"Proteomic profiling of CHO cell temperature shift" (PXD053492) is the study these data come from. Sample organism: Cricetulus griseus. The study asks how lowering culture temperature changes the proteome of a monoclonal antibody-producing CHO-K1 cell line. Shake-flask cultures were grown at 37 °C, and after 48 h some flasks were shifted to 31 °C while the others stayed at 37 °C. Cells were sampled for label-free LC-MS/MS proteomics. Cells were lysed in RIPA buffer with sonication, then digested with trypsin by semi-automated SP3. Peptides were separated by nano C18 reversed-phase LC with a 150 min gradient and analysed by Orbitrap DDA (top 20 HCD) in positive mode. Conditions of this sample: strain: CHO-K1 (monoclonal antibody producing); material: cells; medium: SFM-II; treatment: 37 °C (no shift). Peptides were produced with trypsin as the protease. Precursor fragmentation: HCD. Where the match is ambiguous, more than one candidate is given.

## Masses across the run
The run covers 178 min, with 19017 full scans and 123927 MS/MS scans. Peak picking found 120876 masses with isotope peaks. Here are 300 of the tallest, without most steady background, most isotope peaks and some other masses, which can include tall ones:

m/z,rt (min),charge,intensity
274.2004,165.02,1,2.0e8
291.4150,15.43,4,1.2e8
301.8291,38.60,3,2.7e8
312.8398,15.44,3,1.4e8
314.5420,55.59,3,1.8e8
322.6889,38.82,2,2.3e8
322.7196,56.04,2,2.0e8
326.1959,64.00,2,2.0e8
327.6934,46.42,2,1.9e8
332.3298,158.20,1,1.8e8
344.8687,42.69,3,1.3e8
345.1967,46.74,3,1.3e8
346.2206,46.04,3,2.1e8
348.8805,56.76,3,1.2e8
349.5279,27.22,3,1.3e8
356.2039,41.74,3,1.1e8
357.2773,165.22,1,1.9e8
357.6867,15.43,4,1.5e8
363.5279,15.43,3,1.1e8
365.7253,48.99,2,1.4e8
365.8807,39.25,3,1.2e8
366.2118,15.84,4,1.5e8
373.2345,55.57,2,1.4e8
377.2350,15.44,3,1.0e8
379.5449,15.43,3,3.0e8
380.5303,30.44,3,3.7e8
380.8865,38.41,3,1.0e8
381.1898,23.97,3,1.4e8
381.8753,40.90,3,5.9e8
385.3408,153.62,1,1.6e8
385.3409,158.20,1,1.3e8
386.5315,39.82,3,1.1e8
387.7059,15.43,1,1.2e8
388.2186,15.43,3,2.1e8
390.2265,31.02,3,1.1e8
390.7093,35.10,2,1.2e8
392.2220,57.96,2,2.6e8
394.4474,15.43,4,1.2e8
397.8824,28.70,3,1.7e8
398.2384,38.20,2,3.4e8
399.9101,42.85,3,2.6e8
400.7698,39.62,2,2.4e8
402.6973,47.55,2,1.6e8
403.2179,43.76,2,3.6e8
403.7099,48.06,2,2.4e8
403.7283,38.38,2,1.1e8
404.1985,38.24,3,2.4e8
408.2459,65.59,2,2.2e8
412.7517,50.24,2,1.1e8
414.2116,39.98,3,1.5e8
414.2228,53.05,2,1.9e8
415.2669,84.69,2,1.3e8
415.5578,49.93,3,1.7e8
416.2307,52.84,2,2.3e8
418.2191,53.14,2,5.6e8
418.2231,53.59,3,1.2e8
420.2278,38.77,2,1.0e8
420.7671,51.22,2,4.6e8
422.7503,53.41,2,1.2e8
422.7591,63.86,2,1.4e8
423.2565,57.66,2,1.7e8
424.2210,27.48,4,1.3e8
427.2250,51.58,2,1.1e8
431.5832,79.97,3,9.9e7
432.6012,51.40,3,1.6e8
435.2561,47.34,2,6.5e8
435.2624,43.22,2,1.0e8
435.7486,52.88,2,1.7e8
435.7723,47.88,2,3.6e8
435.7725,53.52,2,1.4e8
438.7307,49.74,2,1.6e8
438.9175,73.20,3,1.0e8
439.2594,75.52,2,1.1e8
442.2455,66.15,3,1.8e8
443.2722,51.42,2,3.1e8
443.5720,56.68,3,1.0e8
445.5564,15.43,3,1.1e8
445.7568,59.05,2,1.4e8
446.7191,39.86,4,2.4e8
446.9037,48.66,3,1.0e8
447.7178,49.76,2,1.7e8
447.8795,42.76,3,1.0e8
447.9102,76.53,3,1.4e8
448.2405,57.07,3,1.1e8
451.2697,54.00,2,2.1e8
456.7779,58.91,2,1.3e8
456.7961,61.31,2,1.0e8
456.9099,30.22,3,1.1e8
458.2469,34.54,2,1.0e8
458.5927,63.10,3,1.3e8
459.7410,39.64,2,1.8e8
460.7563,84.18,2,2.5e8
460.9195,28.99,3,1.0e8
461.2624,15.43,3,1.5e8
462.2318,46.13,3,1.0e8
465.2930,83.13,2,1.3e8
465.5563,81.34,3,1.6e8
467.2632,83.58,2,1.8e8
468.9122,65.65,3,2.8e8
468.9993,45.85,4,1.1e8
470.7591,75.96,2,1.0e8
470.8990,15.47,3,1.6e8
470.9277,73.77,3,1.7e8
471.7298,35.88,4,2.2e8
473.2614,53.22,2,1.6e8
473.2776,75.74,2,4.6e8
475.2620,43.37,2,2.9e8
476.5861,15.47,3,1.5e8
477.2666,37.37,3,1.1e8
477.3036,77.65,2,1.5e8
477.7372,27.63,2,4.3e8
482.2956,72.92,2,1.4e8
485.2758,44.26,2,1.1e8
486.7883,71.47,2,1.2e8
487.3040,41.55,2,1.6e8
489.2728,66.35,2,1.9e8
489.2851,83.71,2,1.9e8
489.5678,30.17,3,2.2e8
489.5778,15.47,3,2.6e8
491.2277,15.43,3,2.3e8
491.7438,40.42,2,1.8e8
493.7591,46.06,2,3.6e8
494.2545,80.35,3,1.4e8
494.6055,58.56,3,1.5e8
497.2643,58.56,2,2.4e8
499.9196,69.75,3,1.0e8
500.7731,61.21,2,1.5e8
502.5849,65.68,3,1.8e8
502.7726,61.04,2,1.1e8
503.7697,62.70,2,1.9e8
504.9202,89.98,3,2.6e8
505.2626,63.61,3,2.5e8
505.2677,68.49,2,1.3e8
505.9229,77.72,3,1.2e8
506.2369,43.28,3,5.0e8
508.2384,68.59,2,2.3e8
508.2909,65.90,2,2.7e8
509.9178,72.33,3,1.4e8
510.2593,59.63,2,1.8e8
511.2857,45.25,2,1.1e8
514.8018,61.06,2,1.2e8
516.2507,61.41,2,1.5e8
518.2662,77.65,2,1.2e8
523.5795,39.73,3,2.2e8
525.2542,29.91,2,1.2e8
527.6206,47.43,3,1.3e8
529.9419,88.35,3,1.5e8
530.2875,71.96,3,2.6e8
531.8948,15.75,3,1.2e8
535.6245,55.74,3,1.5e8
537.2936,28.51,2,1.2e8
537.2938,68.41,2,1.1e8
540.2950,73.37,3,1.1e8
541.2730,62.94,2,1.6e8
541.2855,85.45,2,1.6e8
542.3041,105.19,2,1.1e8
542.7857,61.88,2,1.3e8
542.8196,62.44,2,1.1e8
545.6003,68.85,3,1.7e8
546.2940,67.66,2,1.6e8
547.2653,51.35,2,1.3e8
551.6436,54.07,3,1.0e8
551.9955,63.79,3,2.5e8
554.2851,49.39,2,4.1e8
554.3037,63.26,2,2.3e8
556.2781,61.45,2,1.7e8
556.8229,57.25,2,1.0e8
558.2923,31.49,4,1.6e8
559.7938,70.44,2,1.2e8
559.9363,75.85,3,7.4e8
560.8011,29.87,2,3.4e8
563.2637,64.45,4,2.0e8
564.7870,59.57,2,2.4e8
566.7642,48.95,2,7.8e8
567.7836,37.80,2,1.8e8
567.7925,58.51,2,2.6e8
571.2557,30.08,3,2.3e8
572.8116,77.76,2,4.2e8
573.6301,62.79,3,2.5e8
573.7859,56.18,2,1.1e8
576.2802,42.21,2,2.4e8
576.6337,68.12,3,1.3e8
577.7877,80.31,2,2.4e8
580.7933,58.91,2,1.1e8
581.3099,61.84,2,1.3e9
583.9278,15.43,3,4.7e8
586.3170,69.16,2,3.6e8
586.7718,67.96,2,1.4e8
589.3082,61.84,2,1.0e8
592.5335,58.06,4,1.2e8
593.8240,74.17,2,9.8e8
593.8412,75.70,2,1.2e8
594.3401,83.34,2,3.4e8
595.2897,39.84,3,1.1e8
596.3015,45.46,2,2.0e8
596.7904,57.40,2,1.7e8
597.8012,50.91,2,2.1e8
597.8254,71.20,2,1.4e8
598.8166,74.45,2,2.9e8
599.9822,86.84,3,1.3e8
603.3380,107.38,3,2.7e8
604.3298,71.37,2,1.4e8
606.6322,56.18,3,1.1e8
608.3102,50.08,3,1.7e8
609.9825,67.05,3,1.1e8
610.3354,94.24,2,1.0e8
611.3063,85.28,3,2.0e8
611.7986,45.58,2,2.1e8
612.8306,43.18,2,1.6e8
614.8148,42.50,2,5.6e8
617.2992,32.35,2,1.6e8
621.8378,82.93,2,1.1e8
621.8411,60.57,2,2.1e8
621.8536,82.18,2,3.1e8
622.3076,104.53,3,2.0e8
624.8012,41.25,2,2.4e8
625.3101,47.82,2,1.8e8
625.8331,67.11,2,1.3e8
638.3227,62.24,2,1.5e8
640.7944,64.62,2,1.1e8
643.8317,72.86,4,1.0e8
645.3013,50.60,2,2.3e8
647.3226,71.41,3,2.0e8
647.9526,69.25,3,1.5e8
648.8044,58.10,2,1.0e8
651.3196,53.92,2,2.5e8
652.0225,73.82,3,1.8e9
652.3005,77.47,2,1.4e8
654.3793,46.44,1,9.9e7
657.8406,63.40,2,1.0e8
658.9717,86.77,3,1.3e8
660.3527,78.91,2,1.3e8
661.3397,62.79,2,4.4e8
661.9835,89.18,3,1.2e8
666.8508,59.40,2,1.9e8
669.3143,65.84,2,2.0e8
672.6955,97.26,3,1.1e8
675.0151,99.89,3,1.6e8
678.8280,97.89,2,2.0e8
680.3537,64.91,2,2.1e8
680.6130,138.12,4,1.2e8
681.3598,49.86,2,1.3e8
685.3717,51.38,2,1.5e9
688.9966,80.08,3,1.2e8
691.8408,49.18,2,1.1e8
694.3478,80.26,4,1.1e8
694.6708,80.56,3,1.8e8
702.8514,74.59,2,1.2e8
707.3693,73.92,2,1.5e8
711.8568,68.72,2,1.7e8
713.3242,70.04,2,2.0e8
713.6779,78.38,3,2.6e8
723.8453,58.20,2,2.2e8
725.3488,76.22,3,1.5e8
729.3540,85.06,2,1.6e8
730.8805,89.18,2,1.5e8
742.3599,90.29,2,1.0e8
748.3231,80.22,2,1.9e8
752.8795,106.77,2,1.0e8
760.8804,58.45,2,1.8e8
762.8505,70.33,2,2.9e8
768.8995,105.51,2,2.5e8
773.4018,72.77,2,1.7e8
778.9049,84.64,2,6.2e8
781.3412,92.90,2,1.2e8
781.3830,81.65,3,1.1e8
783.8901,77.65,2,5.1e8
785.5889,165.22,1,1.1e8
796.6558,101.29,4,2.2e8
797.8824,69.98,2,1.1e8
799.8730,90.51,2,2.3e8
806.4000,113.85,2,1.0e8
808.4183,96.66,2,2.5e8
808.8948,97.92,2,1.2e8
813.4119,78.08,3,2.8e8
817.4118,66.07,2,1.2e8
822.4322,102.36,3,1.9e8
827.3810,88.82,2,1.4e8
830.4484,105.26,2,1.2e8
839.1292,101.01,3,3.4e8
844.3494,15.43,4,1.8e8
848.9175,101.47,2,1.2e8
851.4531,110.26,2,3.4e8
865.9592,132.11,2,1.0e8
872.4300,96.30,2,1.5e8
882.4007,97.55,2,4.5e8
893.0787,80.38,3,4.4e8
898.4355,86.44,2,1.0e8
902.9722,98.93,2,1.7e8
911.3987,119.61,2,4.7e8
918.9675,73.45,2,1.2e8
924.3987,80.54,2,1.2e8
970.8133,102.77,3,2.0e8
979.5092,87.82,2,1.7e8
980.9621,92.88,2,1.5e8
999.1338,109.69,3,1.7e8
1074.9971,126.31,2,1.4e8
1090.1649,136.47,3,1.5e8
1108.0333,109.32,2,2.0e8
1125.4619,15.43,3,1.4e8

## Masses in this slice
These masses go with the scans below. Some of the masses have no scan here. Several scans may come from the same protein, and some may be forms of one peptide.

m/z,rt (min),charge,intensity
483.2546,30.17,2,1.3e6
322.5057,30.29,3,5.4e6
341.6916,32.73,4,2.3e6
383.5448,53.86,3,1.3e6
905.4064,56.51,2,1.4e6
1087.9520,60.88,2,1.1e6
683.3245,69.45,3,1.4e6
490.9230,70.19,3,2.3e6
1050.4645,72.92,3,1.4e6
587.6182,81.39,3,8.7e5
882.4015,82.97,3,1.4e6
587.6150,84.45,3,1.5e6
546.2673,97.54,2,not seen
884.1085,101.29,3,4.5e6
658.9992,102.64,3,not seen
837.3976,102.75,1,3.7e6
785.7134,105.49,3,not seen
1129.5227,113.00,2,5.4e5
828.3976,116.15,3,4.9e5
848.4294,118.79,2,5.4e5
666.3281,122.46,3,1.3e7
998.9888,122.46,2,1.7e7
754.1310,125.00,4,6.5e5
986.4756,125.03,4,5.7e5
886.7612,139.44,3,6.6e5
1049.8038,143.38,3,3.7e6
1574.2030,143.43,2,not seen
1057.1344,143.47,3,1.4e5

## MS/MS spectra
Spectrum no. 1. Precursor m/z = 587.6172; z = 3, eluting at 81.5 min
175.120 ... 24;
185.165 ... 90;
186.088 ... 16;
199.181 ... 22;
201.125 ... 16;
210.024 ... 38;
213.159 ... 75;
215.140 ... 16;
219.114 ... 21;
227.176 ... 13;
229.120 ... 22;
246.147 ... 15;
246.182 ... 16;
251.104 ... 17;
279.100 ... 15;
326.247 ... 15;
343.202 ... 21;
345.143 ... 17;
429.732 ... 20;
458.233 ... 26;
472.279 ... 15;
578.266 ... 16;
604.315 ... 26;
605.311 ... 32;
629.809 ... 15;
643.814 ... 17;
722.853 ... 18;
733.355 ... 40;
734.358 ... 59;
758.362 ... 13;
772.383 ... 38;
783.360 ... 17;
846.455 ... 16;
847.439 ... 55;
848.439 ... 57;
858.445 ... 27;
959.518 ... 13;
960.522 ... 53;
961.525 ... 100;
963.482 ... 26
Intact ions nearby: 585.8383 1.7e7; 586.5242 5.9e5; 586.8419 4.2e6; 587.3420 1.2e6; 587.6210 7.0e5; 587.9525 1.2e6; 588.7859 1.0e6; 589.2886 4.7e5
Fragment matches:
ion	m/z
y2-NH3+	229.120
y2+	246.147
y5-NH3+	458.233
b10-H2O++	578.266
b11++	643.814
b13++	722.853
b14++	758.362
b6+	772.383
Interpretation: KDIHFMPC[Carbamidomethyl]SGLTGANL (70%); or KDIHFMPC[Carbamidomethyl]SGLTGANI (10%)
I/L variants: identical fragment masses.
From: G1 to S phase transition 1 (Gspt1, A0A8C2QF63), if the peptide is right

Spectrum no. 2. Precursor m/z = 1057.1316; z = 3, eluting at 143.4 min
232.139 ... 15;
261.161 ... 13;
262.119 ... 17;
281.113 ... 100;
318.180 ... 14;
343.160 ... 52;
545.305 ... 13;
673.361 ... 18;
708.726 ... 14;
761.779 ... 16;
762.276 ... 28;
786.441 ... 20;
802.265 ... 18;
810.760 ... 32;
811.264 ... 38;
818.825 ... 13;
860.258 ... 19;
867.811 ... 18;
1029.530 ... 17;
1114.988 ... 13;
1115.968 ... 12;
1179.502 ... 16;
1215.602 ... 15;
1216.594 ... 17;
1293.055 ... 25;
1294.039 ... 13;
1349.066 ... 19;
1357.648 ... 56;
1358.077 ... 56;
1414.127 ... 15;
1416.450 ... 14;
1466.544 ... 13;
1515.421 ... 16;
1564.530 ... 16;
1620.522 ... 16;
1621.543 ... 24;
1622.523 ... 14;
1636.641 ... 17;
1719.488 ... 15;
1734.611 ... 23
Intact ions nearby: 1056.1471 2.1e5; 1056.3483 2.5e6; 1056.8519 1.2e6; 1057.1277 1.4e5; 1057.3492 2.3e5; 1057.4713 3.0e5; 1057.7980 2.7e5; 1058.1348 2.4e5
Fragment matches:
ion	m/z
y2+	232.139
b3+	343.160
y5+	545.305
y6+	673.361
y7+	786.441
y9+	1029.530
y19++	1114.988
y11+	1215.602
y22++	1293.055
y23-NH3++	1349.066
y24++	1414.127
Interpretation: VDQIEDLQDQLEDMMEDANEIQEALGR with a sodium ion in place of a proton (+21.982 Da) (unlocalised) (40%)
From: Charged multivesicular body protein 5 (Chmp5, A0A8C2MG87), if the peptide is right

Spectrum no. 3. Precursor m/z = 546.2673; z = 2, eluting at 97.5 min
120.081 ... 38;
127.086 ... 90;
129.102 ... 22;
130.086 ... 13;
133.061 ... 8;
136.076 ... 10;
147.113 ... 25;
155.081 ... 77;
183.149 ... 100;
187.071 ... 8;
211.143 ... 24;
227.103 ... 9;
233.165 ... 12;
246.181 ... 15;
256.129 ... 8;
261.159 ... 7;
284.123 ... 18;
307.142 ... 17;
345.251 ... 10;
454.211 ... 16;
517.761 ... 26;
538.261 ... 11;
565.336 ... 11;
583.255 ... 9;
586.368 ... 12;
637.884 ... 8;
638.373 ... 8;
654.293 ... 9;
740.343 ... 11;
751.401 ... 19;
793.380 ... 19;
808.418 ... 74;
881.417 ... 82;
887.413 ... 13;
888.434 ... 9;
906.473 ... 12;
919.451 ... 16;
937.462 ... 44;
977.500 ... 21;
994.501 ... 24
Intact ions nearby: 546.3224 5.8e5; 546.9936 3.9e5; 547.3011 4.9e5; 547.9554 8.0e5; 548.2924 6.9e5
Fragment matches:
ion	m/z
a2+	127.086
y1-H2O+	129.102
y1-NH3+	130.086
Imm-Y	136.076
y1+	147.113
b2+	155.081
int EG	187.071
int PE	227.103
y2+	246.181
a3+	256.129
b3+	284.123
y3+	345.251
y10++	517.761
y5+	565.336
y7+	751.401
y8+	808.418
y9-H2O+	919.451
y9+	937.462
Interpretation: GPEGGEGYVVK (99%)
From: Heterogeneous nuclear ribonucleoprotein F (Hnrnpf, A0A8C2M9S5)

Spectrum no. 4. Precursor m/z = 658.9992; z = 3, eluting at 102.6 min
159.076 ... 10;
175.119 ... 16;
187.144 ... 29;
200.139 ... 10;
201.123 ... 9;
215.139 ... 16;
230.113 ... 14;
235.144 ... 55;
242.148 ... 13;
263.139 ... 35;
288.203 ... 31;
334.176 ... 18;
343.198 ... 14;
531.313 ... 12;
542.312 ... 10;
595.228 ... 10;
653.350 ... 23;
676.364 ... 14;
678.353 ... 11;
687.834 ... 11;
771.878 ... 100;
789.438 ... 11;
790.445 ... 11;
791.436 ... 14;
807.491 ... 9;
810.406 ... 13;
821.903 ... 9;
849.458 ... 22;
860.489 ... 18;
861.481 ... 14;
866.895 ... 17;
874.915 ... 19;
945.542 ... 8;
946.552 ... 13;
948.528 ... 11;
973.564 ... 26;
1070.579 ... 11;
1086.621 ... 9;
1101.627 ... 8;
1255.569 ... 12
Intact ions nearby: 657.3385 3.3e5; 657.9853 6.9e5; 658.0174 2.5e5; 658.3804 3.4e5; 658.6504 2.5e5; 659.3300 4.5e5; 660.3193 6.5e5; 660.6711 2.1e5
Fragment matches:
ion	m/z
y1+	175.119
a2+	235.144
b2+	263.139
y2+	288.203
b3+	334.176
int PAC[Carbamidomethyl]EH	595.228
y10++	687.834
y12++	771.878
y6+	849.458
y7+	948.528
Interpretation: YVAVPAC[Carbamidomethyl]EHVFIWDLR (99%)
From: WD repeat-containing protein 3 (Wdr3, A0A061IKB4)

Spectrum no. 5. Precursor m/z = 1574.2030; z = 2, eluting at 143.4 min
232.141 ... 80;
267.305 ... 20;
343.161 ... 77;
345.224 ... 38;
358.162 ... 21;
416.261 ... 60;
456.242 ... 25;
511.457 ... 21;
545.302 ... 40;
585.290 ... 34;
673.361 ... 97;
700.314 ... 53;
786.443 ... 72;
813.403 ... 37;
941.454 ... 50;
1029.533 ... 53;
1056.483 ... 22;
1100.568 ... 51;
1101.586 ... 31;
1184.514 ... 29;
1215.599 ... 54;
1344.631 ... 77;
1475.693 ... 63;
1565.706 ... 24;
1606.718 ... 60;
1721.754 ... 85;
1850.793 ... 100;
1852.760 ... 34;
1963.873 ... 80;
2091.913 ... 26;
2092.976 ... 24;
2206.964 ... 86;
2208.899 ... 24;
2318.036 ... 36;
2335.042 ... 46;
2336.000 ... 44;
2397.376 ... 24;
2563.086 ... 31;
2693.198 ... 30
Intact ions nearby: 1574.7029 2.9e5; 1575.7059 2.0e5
Fragment matches:
ion	m/z
y2+	232.141
b3+	343.161
y3+	345.224
int IED	358.162
y4+	416.261
b4+	456.242
y5+	545.302
b5+	585.290
y6+	673.361
b6+	700.314
y7+	786.443
b7+	813.403
b8+	941.454
y9+	1029.533
b9+	1056.483
y10+	1100.568
y11+	1215.599
y12+	1344.631
y13+	1475.693
parent-NH3++	1565.706
y14+	1606.718
y15+	1721.754
y16+	1850.793
y17+	1963.873
y18+	2091.913
y19+	2206.964
y20-NH3+	2318.036
y20+	2335.042
y22+	2563.086
Interpretation: VDQIEDLQDQLEDMMEDANEIQEALGR (99%)
From: Charged multivesicular body protein 5 (Chmp5, A0A8C2MG87)

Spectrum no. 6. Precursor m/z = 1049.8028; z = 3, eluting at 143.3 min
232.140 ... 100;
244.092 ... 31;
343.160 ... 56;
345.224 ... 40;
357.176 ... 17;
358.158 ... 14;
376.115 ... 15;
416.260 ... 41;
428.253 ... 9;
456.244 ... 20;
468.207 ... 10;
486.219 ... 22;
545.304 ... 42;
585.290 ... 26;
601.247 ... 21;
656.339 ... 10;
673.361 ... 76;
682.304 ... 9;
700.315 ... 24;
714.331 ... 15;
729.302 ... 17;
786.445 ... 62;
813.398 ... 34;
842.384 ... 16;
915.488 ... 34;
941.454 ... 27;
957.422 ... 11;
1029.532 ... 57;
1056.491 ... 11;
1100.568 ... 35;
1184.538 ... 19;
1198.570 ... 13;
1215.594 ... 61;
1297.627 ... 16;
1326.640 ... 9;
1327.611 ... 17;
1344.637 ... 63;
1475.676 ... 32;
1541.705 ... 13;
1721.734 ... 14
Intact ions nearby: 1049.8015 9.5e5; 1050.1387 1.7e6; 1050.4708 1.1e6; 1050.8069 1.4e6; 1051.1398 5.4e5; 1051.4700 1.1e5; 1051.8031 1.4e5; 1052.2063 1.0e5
The same neutral mass as scan 5, at another charge and at about the same time. Shared peaks include scan 5's y6+, y7+, y9+, y10+, y11+, y12+, y13+ and y15+.
Fragment matches:
ion	m/z
y2+	232.140
int DQ	244.092
b3+	343.160
y3+	345.224
int DQI	357.176
int IED	358.158
int EDM	376.115
y4+	416.260
a4+	428.253
b4+	456.244
int DQIE	486.219
y5+	545.304
b5+	585.290
y6-NH3+	656.339
y6+	673.361
b6-H2O+	682.304
b6+	700.315
y7+	786.445
b7+	813.398
y8+	915.488
b8+	941.454
y9+	1029.532
b9+	1056.491
y10+	1100.568
b10+	1184.538
y11-NH3+	1198.570
y11+	1215.594
b11+	1297.627
y12-NH3+	1327.611
y12+	1344.637
y13+	1475.676
b13+	1541.705
y15+	1721.734
Interpretation: VDQIEDLQDQLEDMMEDANEIQEALGR (99%)
From: Charged multivesicular body protein 5 (Chmp5, A0A8C2MG87)

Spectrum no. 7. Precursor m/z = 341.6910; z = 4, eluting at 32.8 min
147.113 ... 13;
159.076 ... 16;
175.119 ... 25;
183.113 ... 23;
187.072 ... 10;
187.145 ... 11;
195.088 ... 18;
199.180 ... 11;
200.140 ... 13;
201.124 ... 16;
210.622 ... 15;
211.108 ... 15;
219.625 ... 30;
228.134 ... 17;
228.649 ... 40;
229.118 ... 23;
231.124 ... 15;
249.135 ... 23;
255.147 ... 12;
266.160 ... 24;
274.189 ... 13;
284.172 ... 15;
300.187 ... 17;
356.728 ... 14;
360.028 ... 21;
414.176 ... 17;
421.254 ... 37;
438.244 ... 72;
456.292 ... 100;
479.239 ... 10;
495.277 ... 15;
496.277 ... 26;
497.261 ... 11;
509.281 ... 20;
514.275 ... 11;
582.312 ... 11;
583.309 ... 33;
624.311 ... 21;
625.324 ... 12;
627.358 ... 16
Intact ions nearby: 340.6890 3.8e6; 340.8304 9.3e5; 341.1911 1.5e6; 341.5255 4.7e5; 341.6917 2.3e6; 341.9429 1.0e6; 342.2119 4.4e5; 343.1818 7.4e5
Fragment matches:
ion	m/z
y1+	147.113
y4++	219.625
b2-NH3+	249.135
y5++	255.147
b2+	266.160
y2+	284.172
y4+	438.244
y5+	509.281
b4+	514.275
y6+	624.311
b5+	627.358
Interpretation: KHFTILDAPGHK (99%)
From: G1 to S phase transition 1 (Gspt1, A0A8C2QF63)

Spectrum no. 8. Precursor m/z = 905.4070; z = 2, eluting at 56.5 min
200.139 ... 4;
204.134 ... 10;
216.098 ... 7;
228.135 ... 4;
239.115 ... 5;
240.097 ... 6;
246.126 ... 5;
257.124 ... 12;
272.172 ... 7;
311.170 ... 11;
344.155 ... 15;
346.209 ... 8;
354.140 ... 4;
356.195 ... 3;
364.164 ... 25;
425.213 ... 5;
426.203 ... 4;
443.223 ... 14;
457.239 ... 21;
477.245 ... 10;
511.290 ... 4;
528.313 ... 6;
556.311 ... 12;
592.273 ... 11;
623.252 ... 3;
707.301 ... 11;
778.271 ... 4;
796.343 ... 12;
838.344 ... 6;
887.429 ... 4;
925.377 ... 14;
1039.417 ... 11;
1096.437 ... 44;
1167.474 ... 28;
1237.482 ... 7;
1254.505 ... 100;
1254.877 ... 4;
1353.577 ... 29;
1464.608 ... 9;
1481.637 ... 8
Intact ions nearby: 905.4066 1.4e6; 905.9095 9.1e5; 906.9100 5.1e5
Fragment matches:
ion	m/z
int QV-CO	200.139
y2+	204.134
int SQ	216.098
int QV	228.135
int QQ	257.124
b3-H2O+	311.170
int SQQ	344.155
int QQV	356.195
y3+	364.164
int SQQV	443.223
b4+	457.239
y4+	477.245
a5+	528.313
b5+	556.311
y5+	592.273
y6+	707.301
y15-H2O++	796.343
y7+	838.344
y8+	925.377
y9+	1039.417
y10+	1096.437
y11+	1167.474
y12-NH3+	1237.482
y12+	1254.505
y13+	1353.577
y14-NH3+	1464.608
y14+	1481.637
Interpretation: ISQQVSAGNSMDDIC[Carbamidomethyl]GK (99%)
From: Mannose-6-phosphate isomerase (Mpi, G3I837)

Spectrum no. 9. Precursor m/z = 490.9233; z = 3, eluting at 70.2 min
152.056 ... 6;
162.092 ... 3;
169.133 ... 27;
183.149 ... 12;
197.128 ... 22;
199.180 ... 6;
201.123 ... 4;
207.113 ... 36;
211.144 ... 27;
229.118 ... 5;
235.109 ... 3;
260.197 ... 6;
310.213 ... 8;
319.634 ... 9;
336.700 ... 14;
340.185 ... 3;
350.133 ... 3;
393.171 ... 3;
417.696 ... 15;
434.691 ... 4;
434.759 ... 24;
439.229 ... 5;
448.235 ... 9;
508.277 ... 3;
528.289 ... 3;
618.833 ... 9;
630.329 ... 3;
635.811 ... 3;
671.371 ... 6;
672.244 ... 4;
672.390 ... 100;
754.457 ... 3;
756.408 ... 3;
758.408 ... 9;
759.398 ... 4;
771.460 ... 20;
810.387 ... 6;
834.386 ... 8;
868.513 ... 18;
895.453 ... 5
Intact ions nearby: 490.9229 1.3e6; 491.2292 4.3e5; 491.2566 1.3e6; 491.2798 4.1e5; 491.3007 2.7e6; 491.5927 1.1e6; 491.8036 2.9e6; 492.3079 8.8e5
Fragment matches:
ion	m/z
a2+	207.113
b2+	235.109
y2+	260.197
b3+	350.133
y8-H2O++	439.229
y8++	448.235
y11++	618.833
y6+	671.371
y7+	758.408
y8+	895.453
Interpretation: SFDLIHSPQGELK (99%)
From: WD repeat-containing protein 3 (Wdr3, A0A061IKB4)
Apparently also in the isolation window: LPVPLESVK, charge 2, m/z 491.30; its peaks: b2+ 211.144, b3+ 310.213, y6+ 672.390, y7+ 771.460, y8+ 868.513

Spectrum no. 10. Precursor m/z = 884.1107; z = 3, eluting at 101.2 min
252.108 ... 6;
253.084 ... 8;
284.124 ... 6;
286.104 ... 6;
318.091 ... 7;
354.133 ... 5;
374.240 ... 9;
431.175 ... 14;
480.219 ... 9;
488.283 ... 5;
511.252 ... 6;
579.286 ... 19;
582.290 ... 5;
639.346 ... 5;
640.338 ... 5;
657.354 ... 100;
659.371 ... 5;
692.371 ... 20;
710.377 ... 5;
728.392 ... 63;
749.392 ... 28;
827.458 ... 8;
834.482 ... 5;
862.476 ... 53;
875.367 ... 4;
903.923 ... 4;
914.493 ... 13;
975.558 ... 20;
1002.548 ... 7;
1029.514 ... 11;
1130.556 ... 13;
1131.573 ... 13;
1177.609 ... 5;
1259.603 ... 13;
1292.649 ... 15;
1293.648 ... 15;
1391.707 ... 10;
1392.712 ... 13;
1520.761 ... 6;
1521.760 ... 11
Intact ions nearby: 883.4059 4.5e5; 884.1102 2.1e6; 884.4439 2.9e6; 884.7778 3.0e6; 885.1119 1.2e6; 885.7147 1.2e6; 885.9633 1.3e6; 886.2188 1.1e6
Fragment matches:
ion	m/z
b2+	252.108
int PGE	284.124
int SDD	318.091
y3+	374.240
int LSDD	431.175
b4+	480.219
b9++	488.283
int PGENL	511.252
b5+	579.286
y6-H2O+	639.346
y6+	657.354
b6+	692.371
y7-H2O+	710.377
y7+	728.392
b7+	749.392
y8+	827.458
a8+	834.482
b8+	862.476
b17-NH3++	903.923
y9+	914.493
b9+	975.558
y10+	1029.514
y11+	1130.556
b11+	1177.609
y12+	1259.603
b12+	1292.649
b12+ 13C	1293.648
b13+	1391.707
b13+ 13C	1392.712
b14+	1520.761
Interpretation: HNVEVLGILSDDVETDSVAPGENLK (99%)
From: G1 to S phase transition 1 (Gspt1, A0A8C2QF63)

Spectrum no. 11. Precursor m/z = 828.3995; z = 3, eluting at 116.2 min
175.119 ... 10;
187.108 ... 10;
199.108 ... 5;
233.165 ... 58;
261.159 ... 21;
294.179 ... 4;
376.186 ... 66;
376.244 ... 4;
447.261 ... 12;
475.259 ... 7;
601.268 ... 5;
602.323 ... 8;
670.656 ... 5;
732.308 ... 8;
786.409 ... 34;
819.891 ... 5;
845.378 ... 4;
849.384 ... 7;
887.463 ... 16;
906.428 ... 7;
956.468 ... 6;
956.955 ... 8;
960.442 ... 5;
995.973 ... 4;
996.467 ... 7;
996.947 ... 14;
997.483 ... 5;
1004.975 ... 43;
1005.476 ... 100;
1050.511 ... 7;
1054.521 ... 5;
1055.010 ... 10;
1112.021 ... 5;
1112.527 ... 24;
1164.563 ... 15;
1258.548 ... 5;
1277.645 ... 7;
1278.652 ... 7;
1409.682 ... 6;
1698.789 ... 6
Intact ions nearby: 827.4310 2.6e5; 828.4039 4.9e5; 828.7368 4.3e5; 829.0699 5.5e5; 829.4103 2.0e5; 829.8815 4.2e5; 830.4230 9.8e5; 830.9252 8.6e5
Fragment matches:
ion	m/z
y1+	175.119
int PT	199.108
a2+	233.165
b2+	261.159
b3+	376.186
a4+	447.261
b4+	475.259
int PTLC[Carbamidomethyl]E	601.268
y5+	602.323
int PTLC[Carbamidomethyl]EM	732.308
y7+	786.409
y14++	849.384
y8+	887.463
y17-H2O++	995.973
y17-NH3++	996.467
y17++	1004.975
y17++ 13C	1005.476
y9+	1050.511
y19++	1112.021
y10+	1164.563
y11+	1277.645
y11+ 13C	1278.652
Interpretation: FIDVPTLC[Carbamidomethyl]EMLNYTPSPSKDR (99%)
From: Mannose-6-phosphate isomerase (Mpi, G3I837)

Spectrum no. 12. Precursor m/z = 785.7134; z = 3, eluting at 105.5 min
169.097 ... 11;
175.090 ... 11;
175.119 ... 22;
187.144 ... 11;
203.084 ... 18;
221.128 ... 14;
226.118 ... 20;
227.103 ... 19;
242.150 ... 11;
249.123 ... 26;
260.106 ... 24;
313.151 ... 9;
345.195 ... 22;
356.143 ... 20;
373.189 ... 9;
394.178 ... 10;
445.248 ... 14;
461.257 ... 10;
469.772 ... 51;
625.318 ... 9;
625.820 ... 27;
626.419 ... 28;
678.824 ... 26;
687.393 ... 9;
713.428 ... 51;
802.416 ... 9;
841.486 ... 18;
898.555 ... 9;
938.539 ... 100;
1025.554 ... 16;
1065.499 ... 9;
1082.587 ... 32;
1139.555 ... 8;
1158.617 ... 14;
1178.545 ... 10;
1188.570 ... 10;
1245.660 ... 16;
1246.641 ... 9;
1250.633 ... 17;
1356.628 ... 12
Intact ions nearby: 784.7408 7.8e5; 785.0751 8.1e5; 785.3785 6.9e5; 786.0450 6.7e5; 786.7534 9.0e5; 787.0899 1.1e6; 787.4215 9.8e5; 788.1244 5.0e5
Fragment matches: -
Interpretation: no confident match

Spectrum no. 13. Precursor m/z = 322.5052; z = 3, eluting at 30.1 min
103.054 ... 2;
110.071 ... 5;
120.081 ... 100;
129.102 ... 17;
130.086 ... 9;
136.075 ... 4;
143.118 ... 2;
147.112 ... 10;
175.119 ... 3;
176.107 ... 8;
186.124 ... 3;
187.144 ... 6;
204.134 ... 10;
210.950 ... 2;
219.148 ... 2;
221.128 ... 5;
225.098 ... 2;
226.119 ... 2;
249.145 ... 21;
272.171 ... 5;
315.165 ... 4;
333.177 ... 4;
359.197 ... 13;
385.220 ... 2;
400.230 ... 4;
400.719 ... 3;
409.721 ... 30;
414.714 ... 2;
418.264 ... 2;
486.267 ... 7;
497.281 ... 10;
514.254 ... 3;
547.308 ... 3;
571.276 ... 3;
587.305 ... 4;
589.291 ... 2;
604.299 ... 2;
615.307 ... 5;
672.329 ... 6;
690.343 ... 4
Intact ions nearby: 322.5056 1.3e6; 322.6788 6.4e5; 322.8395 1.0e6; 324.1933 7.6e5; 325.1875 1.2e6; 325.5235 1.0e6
Fragment matches:
ion	m/z
Imm-F	120.081
y1-H2O+	129.102
y1-NH3+	130.086
y1+	147.112
y2-H2O+	186.124
y2+	204.134
a2+	221.128
y3-H2O+	315.165
y3+	333.177
y6++	359.197
int LRD	385.220
y7-H2O++	400.719
y7++	409.721
int TLRD	486.267
y5+	604.299
Interpretation: FTLRDEGK (99%)
From: G1 to S phase transition 1 (Gspt1, A0A8C2QF63)

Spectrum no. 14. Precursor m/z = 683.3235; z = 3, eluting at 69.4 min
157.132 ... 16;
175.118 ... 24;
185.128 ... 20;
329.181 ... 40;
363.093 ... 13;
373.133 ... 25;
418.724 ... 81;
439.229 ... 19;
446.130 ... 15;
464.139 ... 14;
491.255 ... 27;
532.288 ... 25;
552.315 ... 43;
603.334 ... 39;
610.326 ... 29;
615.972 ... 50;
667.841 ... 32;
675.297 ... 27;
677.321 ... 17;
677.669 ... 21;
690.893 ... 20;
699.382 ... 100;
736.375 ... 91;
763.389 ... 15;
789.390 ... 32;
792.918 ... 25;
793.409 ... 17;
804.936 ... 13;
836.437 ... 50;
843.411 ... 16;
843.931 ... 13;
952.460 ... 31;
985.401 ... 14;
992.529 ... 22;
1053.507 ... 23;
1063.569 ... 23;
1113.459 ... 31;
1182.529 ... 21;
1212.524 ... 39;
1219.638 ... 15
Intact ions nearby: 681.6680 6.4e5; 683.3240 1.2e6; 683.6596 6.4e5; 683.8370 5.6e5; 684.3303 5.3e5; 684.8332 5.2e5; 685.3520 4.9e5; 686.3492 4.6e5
Fragment matches:
ion	m/z
y1+	175.118
b3+	363.093
y6++	418.724
y3+	439.229
b4-H2O+	446.130
b4+	464.139
y9++	532.288
y4+	552.315
y11++	610.326
y16+++	615.972
y12++	667.841
b13++	675.297
parent-H2O+++	677.321
y5+	699.382
y13++	736.375
y14++	792.918
y6+	836.437
b9+	985.401
y8+	992.529
y9+	1063.569
b11+	1113.459
b12+	1212.524
y11+	1219.638
Interpretation: SDC[Carbamidomethyl]TIHDGVAGVHFIYTR (99%)
From: Heterogeneous nuclear ribonucleoprotein F (Hnrnpf, A0A8C2M9S5)

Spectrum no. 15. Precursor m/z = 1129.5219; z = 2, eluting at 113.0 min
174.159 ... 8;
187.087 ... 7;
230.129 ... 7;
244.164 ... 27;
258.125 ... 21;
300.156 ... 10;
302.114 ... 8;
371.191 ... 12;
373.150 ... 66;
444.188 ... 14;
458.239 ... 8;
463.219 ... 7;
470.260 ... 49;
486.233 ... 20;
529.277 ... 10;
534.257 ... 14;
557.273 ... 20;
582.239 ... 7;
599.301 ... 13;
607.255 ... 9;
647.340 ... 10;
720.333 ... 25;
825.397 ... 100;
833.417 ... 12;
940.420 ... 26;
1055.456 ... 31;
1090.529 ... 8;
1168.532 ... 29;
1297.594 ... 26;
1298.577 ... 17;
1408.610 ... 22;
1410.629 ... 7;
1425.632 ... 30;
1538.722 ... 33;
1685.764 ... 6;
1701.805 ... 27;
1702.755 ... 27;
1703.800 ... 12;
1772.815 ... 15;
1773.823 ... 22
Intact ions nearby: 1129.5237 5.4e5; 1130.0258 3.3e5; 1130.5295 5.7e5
Fragment matches:
ion	m/z
a2+	230.129
y2+	244.164
b2+	258.125
int DIA	300.156
int WD	302.114
int LQE	371.191
b3+	373.150
a4+	458.239
int DIAY	463.219
y4+	470.260
b4+	486.233
a5+	529.277
int YLQE	534.257
b5+	557.273
int PEEPE	582.239
y5+	599.301
b6+	720.333
y7+	825.397
b7+	833.417
y8+	940.420
y9+	1055.456
b9+	1090.529
y10+	1168.532
y11+	1297.594
y12-NH3+	1408.610
y12+	1425.632
y13+	1538.722
y14+	1701.805
y15+	1772.815
y15+ 13C	1773.823
Interpretation: AWDIAYLQEIDDPEEPEPK (99%)
From: WD repeat-containing protein 3 (Wdr3, A0A061IKB4)

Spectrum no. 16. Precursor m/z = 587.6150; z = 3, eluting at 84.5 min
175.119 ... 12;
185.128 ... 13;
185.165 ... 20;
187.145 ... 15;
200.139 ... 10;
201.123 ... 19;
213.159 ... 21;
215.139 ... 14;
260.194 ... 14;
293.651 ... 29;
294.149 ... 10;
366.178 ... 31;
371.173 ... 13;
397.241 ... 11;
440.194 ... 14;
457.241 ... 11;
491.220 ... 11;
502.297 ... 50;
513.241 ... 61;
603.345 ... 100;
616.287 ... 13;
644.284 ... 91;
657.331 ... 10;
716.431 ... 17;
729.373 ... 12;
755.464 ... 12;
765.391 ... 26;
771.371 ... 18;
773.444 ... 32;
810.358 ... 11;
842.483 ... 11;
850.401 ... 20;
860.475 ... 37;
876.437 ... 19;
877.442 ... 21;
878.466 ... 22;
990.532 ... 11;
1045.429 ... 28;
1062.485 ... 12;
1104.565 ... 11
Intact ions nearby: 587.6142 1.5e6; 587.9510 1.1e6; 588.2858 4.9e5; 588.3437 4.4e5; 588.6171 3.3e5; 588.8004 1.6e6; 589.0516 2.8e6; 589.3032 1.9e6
Fragment matches:
ion	m/z
int LT-CO	187.145
a2+	201.123
int LT	215.139
y2+	260.194
b3+	366.178
b6++	371.173
y5+	502.297
b4+	513.241
y6+	603.345
y12-NH3++	616.287
b5+	644.284
y7+	716.431
y8+	773.444
y9-H2O+	842.483
y9+	860.475
b9+	1045.429
Interpretation: DIHFMPC[Carbamidomethyl]SGLTGANLK (45%); or DIHFMPC[Carbamidomethyl]SGLTGANIK (45%)
I/L variants: identical fragment masses.
From: G1 to S phase transition 1 (Gspt1, A0A8C2QF63)

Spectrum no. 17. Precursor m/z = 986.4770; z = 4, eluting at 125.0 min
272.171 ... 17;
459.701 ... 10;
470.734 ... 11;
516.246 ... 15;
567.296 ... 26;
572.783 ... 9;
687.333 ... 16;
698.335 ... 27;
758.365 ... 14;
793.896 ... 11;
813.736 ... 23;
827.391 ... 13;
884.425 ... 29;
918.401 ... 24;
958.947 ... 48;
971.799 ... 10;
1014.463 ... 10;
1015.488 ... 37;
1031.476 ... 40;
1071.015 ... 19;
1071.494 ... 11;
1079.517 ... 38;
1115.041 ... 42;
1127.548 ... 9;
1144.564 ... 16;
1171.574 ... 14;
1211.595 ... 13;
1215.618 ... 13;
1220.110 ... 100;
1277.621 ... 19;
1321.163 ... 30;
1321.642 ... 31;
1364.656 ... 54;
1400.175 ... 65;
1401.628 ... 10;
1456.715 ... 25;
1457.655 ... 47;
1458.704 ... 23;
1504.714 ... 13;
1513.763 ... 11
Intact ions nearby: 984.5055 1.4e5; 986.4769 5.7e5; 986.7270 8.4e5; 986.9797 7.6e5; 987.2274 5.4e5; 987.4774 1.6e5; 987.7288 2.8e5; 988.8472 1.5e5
Fragment matches:
ion	m/z
y2+	272.171
y5+	567.296
b7+	687.333
y6+	698.335
b8+	758.365
y21+++	813.736
y7+	884.425
b9+	918.401
y16++	958.947
b10-NH3+	1014.463
y17++	1015.488
b10+	1031.476
y18-NH3++	1071.015
y18++	1079.517
y19++	1115.041
b11-NH3+	1127.548
b11+	1144.564
y20++	1171.574
y21-NH3++	1211.595
b12+	1215.618
y21++	1220.110
y22++	1277.621
y23++	1321.163
y24++	1364.656
y25++	1400.175
y26++	1456.715
b15+	1504.714
Interpretation: IGSNSEVAC[Carbamidomethyl]LLASSDPLAQISEDKPYAELWMGTHPR (99%)
From: Mannose-6-phosphate isomerase (Mpi, G3I837)

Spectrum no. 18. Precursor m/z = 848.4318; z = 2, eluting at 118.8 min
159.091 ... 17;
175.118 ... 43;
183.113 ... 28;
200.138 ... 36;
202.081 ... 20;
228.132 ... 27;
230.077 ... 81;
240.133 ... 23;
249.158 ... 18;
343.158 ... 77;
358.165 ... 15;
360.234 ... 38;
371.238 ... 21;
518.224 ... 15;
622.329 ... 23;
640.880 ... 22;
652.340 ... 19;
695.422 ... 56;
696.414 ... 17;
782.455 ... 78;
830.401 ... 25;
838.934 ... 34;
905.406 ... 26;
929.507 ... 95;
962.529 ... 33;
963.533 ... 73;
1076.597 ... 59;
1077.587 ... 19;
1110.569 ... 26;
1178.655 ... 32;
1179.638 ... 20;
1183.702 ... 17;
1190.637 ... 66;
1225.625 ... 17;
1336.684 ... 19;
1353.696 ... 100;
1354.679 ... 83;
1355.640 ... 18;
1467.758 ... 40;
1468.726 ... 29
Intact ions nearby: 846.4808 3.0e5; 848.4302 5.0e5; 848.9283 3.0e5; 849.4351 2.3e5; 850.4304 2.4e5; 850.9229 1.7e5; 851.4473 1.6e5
Fragment matches:
ion	m/z
y1+	175.118
int LN-CO	200.138
a2+	202.081
int LN	228.132
b2+	230.077
b3+	343.158
y3+	371.238
y6+	695.422
y7+	782.455
y8+	929.507
y9+	1076.597
y10+	1190.637
y11-NH3+	1336.684
y11+	1353.696
Interpretation: NDIYNFFSPLNPVR (90%)
From: Heterogeneous nuclear ribonucleoprotein F (Hnrnpf, A0A8C2M9S5)

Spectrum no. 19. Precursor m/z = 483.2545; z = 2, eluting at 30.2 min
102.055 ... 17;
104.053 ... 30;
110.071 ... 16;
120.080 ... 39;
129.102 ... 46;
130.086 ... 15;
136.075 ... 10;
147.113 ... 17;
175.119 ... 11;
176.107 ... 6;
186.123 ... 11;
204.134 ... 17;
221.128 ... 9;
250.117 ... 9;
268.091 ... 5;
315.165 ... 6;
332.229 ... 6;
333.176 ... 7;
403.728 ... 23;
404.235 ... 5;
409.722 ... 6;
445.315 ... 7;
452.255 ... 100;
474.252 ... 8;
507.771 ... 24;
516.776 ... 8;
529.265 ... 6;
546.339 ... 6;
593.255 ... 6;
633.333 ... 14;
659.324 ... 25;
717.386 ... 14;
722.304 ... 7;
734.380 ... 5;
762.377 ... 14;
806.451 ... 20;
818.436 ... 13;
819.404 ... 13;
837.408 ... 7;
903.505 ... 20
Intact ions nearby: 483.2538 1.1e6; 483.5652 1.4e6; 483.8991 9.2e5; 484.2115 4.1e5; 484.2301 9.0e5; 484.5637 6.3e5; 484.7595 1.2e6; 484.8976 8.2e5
The same neutral mass as scan 13, at another charge and at about the same time. Shared peaks include that scan's y1+, y2+, y3+ and y7++.
Fragment matches:
ion	m/z
Imm-E	102.055
Imm-F	120.080
y1-H2O+	129.102
y1-NH3+	130.086
y1+	147.113
y2-H2O+	186.123
y2+	204.134
a2+	221.128
y3-H2O+	315.165
y3+	333.176
y7++	409.722
parent-H2O++	474.252
b5+	633.333
y6+	717.386
a6+	734.380
b6+	762.377
y7+	818.436
b7+	819.404
Interpretation: FTLRDEGK (99%)
From: G1 to S phase transition 1 (Gspt1, A0A8C2QF63)

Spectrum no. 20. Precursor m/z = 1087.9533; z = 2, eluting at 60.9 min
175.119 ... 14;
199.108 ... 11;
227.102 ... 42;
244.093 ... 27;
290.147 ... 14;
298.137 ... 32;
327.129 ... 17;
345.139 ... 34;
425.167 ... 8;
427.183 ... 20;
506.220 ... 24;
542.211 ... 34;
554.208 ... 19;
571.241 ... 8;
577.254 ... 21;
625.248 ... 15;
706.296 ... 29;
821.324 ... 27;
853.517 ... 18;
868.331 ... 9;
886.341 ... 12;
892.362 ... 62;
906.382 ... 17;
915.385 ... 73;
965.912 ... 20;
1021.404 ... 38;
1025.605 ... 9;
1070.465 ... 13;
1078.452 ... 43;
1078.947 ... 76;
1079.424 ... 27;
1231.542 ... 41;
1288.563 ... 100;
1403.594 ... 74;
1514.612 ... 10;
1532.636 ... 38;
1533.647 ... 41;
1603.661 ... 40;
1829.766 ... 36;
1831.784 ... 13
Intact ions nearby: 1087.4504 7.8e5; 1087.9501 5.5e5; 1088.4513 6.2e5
Fragment matches:
ion	m/z
y1+	175.119
int TP	199.108
int PE	227.102
b2+	244.093
y2+	290.147
int PEA	298.137
b3-H2O+	327.129
b3+	345.139
b4-NH3+	425.167
int PEAE	427.183
y4+	506.220
int PEAED	542.211
b5-NH3+	554.208
b5+	571.241
y5+	577.254
b6-NH3+	625.248
y6+	706.296
y7+	821.324
b8-H2O+	868.331
b8+	886.341
y8+	892.362
y17-H2O++	906.382
y17++	915.385
y18++	965.912
y9+	1021.404
parent-H2O++	1078.452
parent-NH3++	1078.947
y11+	1231.542
y12+	1288.563
y13+	1403.594
y14-H2O+	1514.612
y14+	1532.636
y14+ 13C	1533.647
y15+	1603.661
y17+	1829.766
Interpretation: QDTPEAEDGPLEADEASEDR via the M+1 peak (99%)
From: WD repeat-containing protein 3 (Wdr3, A0A061IKB4)

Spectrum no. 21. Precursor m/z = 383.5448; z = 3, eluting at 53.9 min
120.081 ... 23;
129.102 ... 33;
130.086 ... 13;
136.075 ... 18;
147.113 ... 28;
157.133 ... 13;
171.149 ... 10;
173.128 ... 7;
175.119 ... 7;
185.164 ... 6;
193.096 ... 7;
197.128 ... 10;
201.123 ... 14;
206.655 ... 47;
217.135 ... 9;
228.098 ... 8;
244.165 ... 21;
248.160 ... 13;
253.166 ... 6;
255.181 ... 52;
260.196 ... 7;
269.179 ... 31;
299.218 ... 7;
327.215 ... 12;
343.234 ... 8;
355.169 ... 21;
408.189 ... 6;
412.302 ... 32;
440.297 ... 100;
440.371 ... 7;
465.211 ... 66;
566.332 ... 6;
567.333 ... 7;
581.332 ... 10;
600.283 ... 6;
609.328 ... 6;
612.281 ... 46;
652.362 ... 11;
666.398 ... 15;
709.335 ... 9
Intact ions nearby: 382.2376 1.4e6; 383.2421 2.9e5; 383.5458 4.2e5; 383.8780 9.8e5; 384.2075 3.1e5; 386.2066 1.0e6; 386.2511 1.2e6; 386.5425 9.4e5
Fragment matches:
ion	m/z
Imm-F	120.081
y1-H2O+	129.102
y1-NH3+	130.086
y1+	147.113
y2+	248.160
b2-NH3+	253.166
b5++	269.179
a3+	299.218
b3+	327.215
y6++	355.169
y3+	408.189
a4+	412.302
b4+	440.297
y4+	465.211
y5+	612.281
b6-H2O+	666.398
y6+	709.335
Interpretation: LRGLPFGC[Carbamidomethyl]TK (99%)
From: Heterogeneous nuclear ribonucleoprotein F (Hnrnpf, A0A8C2M9S5)

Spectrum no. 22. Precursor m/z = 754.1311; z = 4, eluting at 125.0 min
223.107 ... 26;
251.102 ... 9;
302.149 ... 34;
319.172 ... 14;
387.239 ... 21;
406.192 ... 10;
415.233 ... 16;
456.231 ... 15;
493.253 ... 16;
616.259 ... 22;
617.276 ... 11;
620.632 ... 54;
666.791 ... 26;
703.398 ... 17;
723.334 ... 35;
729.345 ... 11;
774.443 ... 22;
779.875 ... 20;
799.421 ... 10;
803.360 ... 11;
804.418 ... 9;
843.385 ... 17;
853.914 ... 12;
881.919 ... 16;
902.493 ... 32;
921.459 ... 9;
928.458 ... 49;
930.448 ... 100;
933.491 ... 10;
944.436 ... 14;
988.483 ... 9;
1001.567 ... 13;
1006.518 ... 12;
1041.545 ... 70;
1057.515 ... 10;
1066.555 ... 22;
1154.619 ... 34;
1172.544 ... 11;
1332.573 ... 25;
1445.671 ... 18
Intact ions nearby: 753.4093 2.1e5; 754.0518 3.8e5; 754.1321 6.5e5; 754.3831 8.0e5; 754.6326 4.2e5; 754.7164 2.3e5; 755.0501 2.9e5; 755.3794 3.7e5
Fragment matches:
ion	m/z
y3-NH3+	302.149
y3+	319.172
int LPGF	415.233
y4+	456.231
y5+	616.259
y16+++	620.632
y11++	666.791
y12++	723.334
y6+	729.345
y13++	779.875
b7+	799.421
y7+	843.385
y15++	881.919
b8+	928.458
y16++	930.448
y8+	944.436
b9+	1041.545
y9+	1057.515
b10+	1154.619
y10+	1172.544
y11+	1332.573
y12+	1445.671
Interpretation: LKGIEEEEILPGFILC[Carbamidomethyl]DLTNLC[Carbamidomethyl]HSGR (99%)
From: G1 to S phase transition 1 (Gspt1, A0A8C2QF63)

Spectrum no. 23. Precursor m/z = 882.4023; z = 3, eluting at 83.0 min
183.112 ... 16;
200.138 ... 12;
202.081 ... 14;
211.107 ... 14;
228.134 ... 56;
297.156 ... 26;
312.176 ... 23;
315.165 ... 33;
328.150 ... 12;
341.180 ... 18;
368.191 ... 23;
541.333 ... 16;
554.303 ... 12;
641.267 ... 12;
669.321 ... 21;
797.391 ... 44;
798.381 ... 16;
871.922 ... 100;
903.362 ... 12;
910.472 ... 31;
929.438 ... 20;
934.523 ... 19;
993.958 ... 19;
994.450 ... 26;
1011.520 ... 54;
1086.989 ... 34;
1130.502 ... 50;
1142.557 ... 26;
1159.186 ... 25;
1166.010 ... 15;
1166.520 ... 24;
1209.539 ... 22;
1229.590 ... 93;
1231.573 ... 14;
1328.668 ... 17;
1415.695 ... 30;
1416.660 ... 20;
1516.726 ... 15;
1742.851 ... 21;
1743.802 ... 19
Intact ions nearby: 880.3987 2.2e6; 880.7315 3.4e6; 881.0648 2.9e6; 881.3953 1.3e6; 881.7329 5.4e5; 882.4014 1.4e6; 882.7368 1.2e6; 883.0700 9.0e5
Fragment matches:
ion	m/z
a2+	200.138
int NS	202.081
b2-NH3+	211.107
b2+	228.134
b3-H2O+	297.156
y2+	312.176
b3+	315.165
int PET	328.150
b4-H2O+	368.191
y4+	554.303
y5+	669.321
y6+	797.391
y15++	871.922
b9+	903.362
y7+	910.472
y16++	929.438
y17++	993.958
y8+	1011.520
y19++	1086.989
y20++	1130.502
y9+	1142.557
y21++	1166.010
y21++ 13C	1166.520
y22++	1209.539
y10+	1229.590
y11+	1328.668
y12+	1415.695
y13+	1516.726
y15+	1742.851
Interpretation: LNSASGEEDPETSVSMTLQDEIHR (99%)
From: WD repeat-containing protein 3 (Wdr3, A0A061IKB4)

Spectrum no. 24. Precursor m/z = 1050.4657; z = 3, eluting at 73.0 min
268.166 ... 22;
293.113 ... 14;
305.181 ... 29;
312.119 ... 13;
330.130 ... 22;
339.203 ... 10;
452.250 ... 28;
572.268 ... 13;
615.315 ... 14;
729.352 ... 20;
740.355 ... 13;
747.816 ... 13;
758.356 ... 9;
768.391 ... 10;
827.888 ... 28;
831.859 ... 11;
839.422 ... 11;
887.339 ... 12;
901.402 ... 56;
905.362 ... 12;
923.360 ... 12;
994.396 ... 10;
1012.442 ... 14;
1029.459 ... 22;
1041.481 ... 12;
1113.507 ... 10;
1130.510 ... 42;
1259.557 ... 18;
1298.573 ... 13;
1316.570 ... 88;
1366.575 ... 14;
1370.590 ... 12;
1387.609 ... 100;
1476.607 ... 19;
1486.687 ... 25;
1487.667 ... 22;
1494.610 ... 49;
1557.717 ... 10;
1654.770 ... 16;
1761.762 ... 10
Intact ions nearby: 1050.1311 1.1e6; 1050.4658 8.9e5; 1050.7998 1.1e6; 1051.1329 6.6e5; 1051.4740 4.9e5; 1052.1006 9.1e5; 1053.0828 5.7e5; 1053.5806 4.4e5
Fragment matches:
ion	m/z
int PAV	268.166
int EY	293.113
y3+	305.181
b3-H2O+	312.119
b3+	330.130
int PAVA	339.203
y4+	452.250
y5+	615.315
y6+	729.352
b13++	747.816
y16++	827.888
b15++	831.859
y8+	901.402
b8-H2O+	905.362
b8+	923.360
b9+	994.396
y9-NH3+	1012.442
y9+	1029.459
y21++	1113.507
y10+	1130.510
y11+	1259.557
y12-H2O+	1298.573
y12+	1316.570
b12+	1366.575
y13-NH3+	1370.590
y13+	1387.609
b13-H2O+	1476.607
y14+	1486.687
b13+	1494.610
y15+	1557.717
y16+	1654.770
b16+	1761.762
Interpretation: EAEYEDSVAKEDQPAVAGETQGDNYFTGK via the M+1 peak (99%)
From: WD repeat-containing protein 3 (Wdr3, A0A061IKB4)

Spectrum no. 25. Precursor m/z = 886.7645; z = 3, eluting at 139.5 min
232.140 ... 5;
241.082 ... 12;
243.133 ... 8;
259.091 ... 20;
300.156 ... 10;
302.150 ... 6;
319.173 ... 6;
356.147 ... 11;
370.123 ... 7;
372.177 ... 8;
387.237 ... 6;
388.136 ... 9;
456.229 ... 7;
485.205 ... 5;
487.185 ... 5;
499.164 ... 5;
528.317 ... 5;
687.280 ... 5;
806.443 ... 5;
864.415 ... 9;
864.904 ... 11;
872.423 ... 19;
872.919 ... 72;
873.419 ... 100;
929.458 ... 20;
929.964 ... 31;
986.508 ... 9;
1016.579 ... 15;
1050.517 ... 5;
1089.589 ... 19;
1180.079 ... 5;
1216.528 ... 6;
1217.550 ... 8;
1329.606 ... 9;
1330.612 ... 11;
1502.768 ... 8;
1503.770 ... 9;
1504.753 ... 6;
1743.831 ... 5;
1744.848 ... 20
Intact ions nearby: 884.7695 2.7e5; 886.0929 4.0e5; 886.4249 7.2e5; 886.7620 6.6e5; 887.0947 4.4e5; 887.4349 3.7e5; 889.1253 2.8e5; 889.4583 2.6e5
Fragment matches:
ion	m/z
y2+	232.140
b3+	300.156
int PGF	302.150
y3+	319.173
int EEE-H2O	370.123
int IEE	372.177
int EEE	388.136
y4+	456.229
int PGFIL	528.317
b6+	687.280
y16-H2O++	864.415
y16-NH3++	864.904
y16++	873.419
y17++	929.964
y18++	986.508
y21++	1180.079
Interpretation: GIEEEEILPGFILCDLTNLCHSGR (90%)
From: G1 to S phase transition 1 (Gspt1, A0A8C2QF63)

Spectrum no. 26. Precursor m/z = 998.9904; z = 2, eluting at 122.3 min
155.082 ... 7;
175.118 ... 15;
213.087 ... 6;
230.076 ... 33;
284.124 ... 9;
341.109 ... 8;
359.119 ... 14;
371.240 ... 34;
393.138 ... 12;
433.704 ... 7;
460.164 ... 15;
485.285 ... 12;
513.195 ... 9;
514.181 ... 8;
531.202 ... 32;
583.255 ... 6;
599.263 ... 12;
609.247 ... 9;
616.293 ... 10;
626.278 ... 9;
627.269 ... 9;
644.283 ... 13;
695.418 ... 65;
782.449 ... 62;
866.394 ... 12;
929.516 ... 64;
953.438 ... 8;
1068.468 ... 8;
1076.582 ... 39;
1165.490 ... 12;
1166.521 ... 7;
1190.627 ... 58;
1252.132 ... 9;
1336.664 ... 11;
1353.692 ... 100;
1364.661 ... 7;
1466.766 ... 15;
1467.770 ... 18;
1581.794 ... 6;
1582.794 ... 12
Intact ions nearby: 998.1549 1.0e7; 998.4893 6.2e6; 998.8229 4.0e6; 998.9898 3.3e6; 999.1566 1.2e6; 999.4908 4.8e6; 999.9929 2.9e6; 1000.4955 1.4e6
Compared with scan 18, this peptide measures about 301.12 Da heavier. Recurring here: scan 18's y1+, y3+, y6+, y7+, y8+, y9+, y10+ and y11+. Moved by the same mass: that scan's b2+ to 531.202 (b5+ here), b3+ to 644.283 (b6+ here).
Fragment matches:
ion	m/z
b2-H2O+	155.082
y1+	175.118
int ND	230.076
b3-H2O+	284.124
int END-H2O	341.109
int END	359.119
y3+	371.240
int TEND	460.164
y4+	485.285
b5-H2O+	513.195
b5-NH3+	514.181
b5+	531.202
a6+	616.293
b6-H2O+	626.278
b6+	644.283
y6+	695.418
y7+	782.449
y8+	929.516
b9+	1068.468
y9+	1076.582
y10+	1190.627
y11-NH3+	1336.664
y11+	1353.692
y12+	1466.766
y12+ 13C	1467.770
y13+	1581.794
Interpretation: ATENDIYNFFSPLNPVR (99%)
From: Heterogeneous nuclear ribonucleoprotein F (Hnrnpf, A0A8C2M9S5)

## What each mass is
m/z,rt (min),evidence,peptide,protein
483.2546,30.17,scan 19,FTLRDEGK,Gspt1
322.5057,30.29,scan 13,FTLRDEGK,Gspt1
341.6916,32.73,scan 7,KHFTILDAPGHK,Gspt1
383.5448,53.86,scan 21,LRGLPFGC[Carbamidomethyl]TK,Hnrnpf
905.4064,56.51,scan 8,ISQQVSAGNSMDDIC[Carbamidomethyl]GK,Mpi
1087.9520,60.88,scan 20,QDTPEAEDGPLEADEASEDR via the M+1 peak,Wdr3
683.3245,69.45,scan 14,SDC[Carbamidomethyl]TIHDGVAGVHFIYTR,Hnrnpf
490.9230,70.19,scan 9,SFDLIHSPQGELK,Wdr3
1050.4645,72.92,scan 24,EAEYEDSVAKEDQPAVAGETQGDNYFTGK via the M+1 peak,Wdr3
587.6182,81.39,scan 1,KDIHFMPC[Carbamidomethyl]SGLTGANL (uncertain),"Gspt1, if the peptide is right"
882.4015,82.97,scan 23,LNSASGEEDPETSVSMTLQDEIHR,Wdr3
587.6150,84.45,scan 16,DIHFMPC[Carbamidomethyl]SGLTGANLK (I or L uncertain),Gspt1
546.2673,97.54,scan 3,GPEGGEGYVVK,Hnrnpf
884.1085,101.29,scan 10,HNVEVLGILSDDVETDSVAPGENLK,Gspt1
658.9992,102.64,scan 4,YVAVPAC[Carbamidomethyl]EHVFIWDLR,Wdr3
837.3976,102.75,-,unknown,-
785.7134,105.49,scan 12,unknown,-
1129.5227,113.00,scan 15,AWDIAYLQEIDDPEEPEPK,Wdr3
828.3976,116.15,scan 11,FIDVPTLC[Carbamidomethyl]EMLNYTPSPSKDR,Mpi
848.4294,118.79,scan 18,NDIYNFFSPLNPVR,Hnrnpf
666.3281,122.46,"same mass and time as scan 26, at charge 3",ATENDIYNFFSPLNPVR,Hnrnpf
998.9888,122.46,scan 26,ATENDIYNFFSPLNPVR,Hnrnpf
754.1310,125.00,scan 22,LKGIEEEEILPGFILC[Carbamidomethyl]DLTNLC[Carbamidomethyl]HSGR,Gspt1
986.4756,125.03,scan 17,IGSNSEVAC[Carbamidomethyl]LLASSDPLAQISEDKPYAELWMGTHPR,Mpi
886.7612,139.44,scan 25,GIEEEEILPGFILCDLTNLCHSGR,Gspt1
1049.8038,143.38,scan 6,VDQIEDLQDQLEDMMEDANEIQEALGR,Chmp5
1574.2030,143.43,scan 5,VDQIEDLQDQLEDMMEDANEIQEALGR,Chmp5
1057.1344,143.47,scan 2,"VDQIEDLQDQLEDMMEDANEIQEALGR plus a sodium ion in place of a proton (+21.982 Da), site not determined (only a guess)","Chmp5, if the peptide is right"

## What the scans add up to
- Scans 3, 14, 18, 21 and 26: 5 peptides of Heterogeneous nuclear ribonucleoprotein F (Hnrnpf, A0A8C2M9S5). These scans cover residues 4-14, 32-49, 115-124 and 300-316 of its 415 residues.
- Scans 4, 9, 15, 20, 23 and 24: 6 peptides of WD repeat-containing protein 3 (Wdr3, A0A061IKB4). These scans cover residues 38-53, 217-235, 244-263, 330-353, 365-377 and 718-746 of its 941 residues.
- Scans 7, 10, 13, 16, 19, 22 and 25: 6 peptides of G1 to S phase transition 1 (Gspt1, A0A8C2QF63). These scans cover residues 286-297, 389-404, 473-497, 500-525 and 611-618 of its 633 residues. Scan 1 may belong here too.
- Scans 8, 11 and 17: 3 peptides of Mannose-6-phosphate isomerase (Mpi, G3I837). These scans cover residues 21-56, 220-236 and 302-322 of its 423 residues.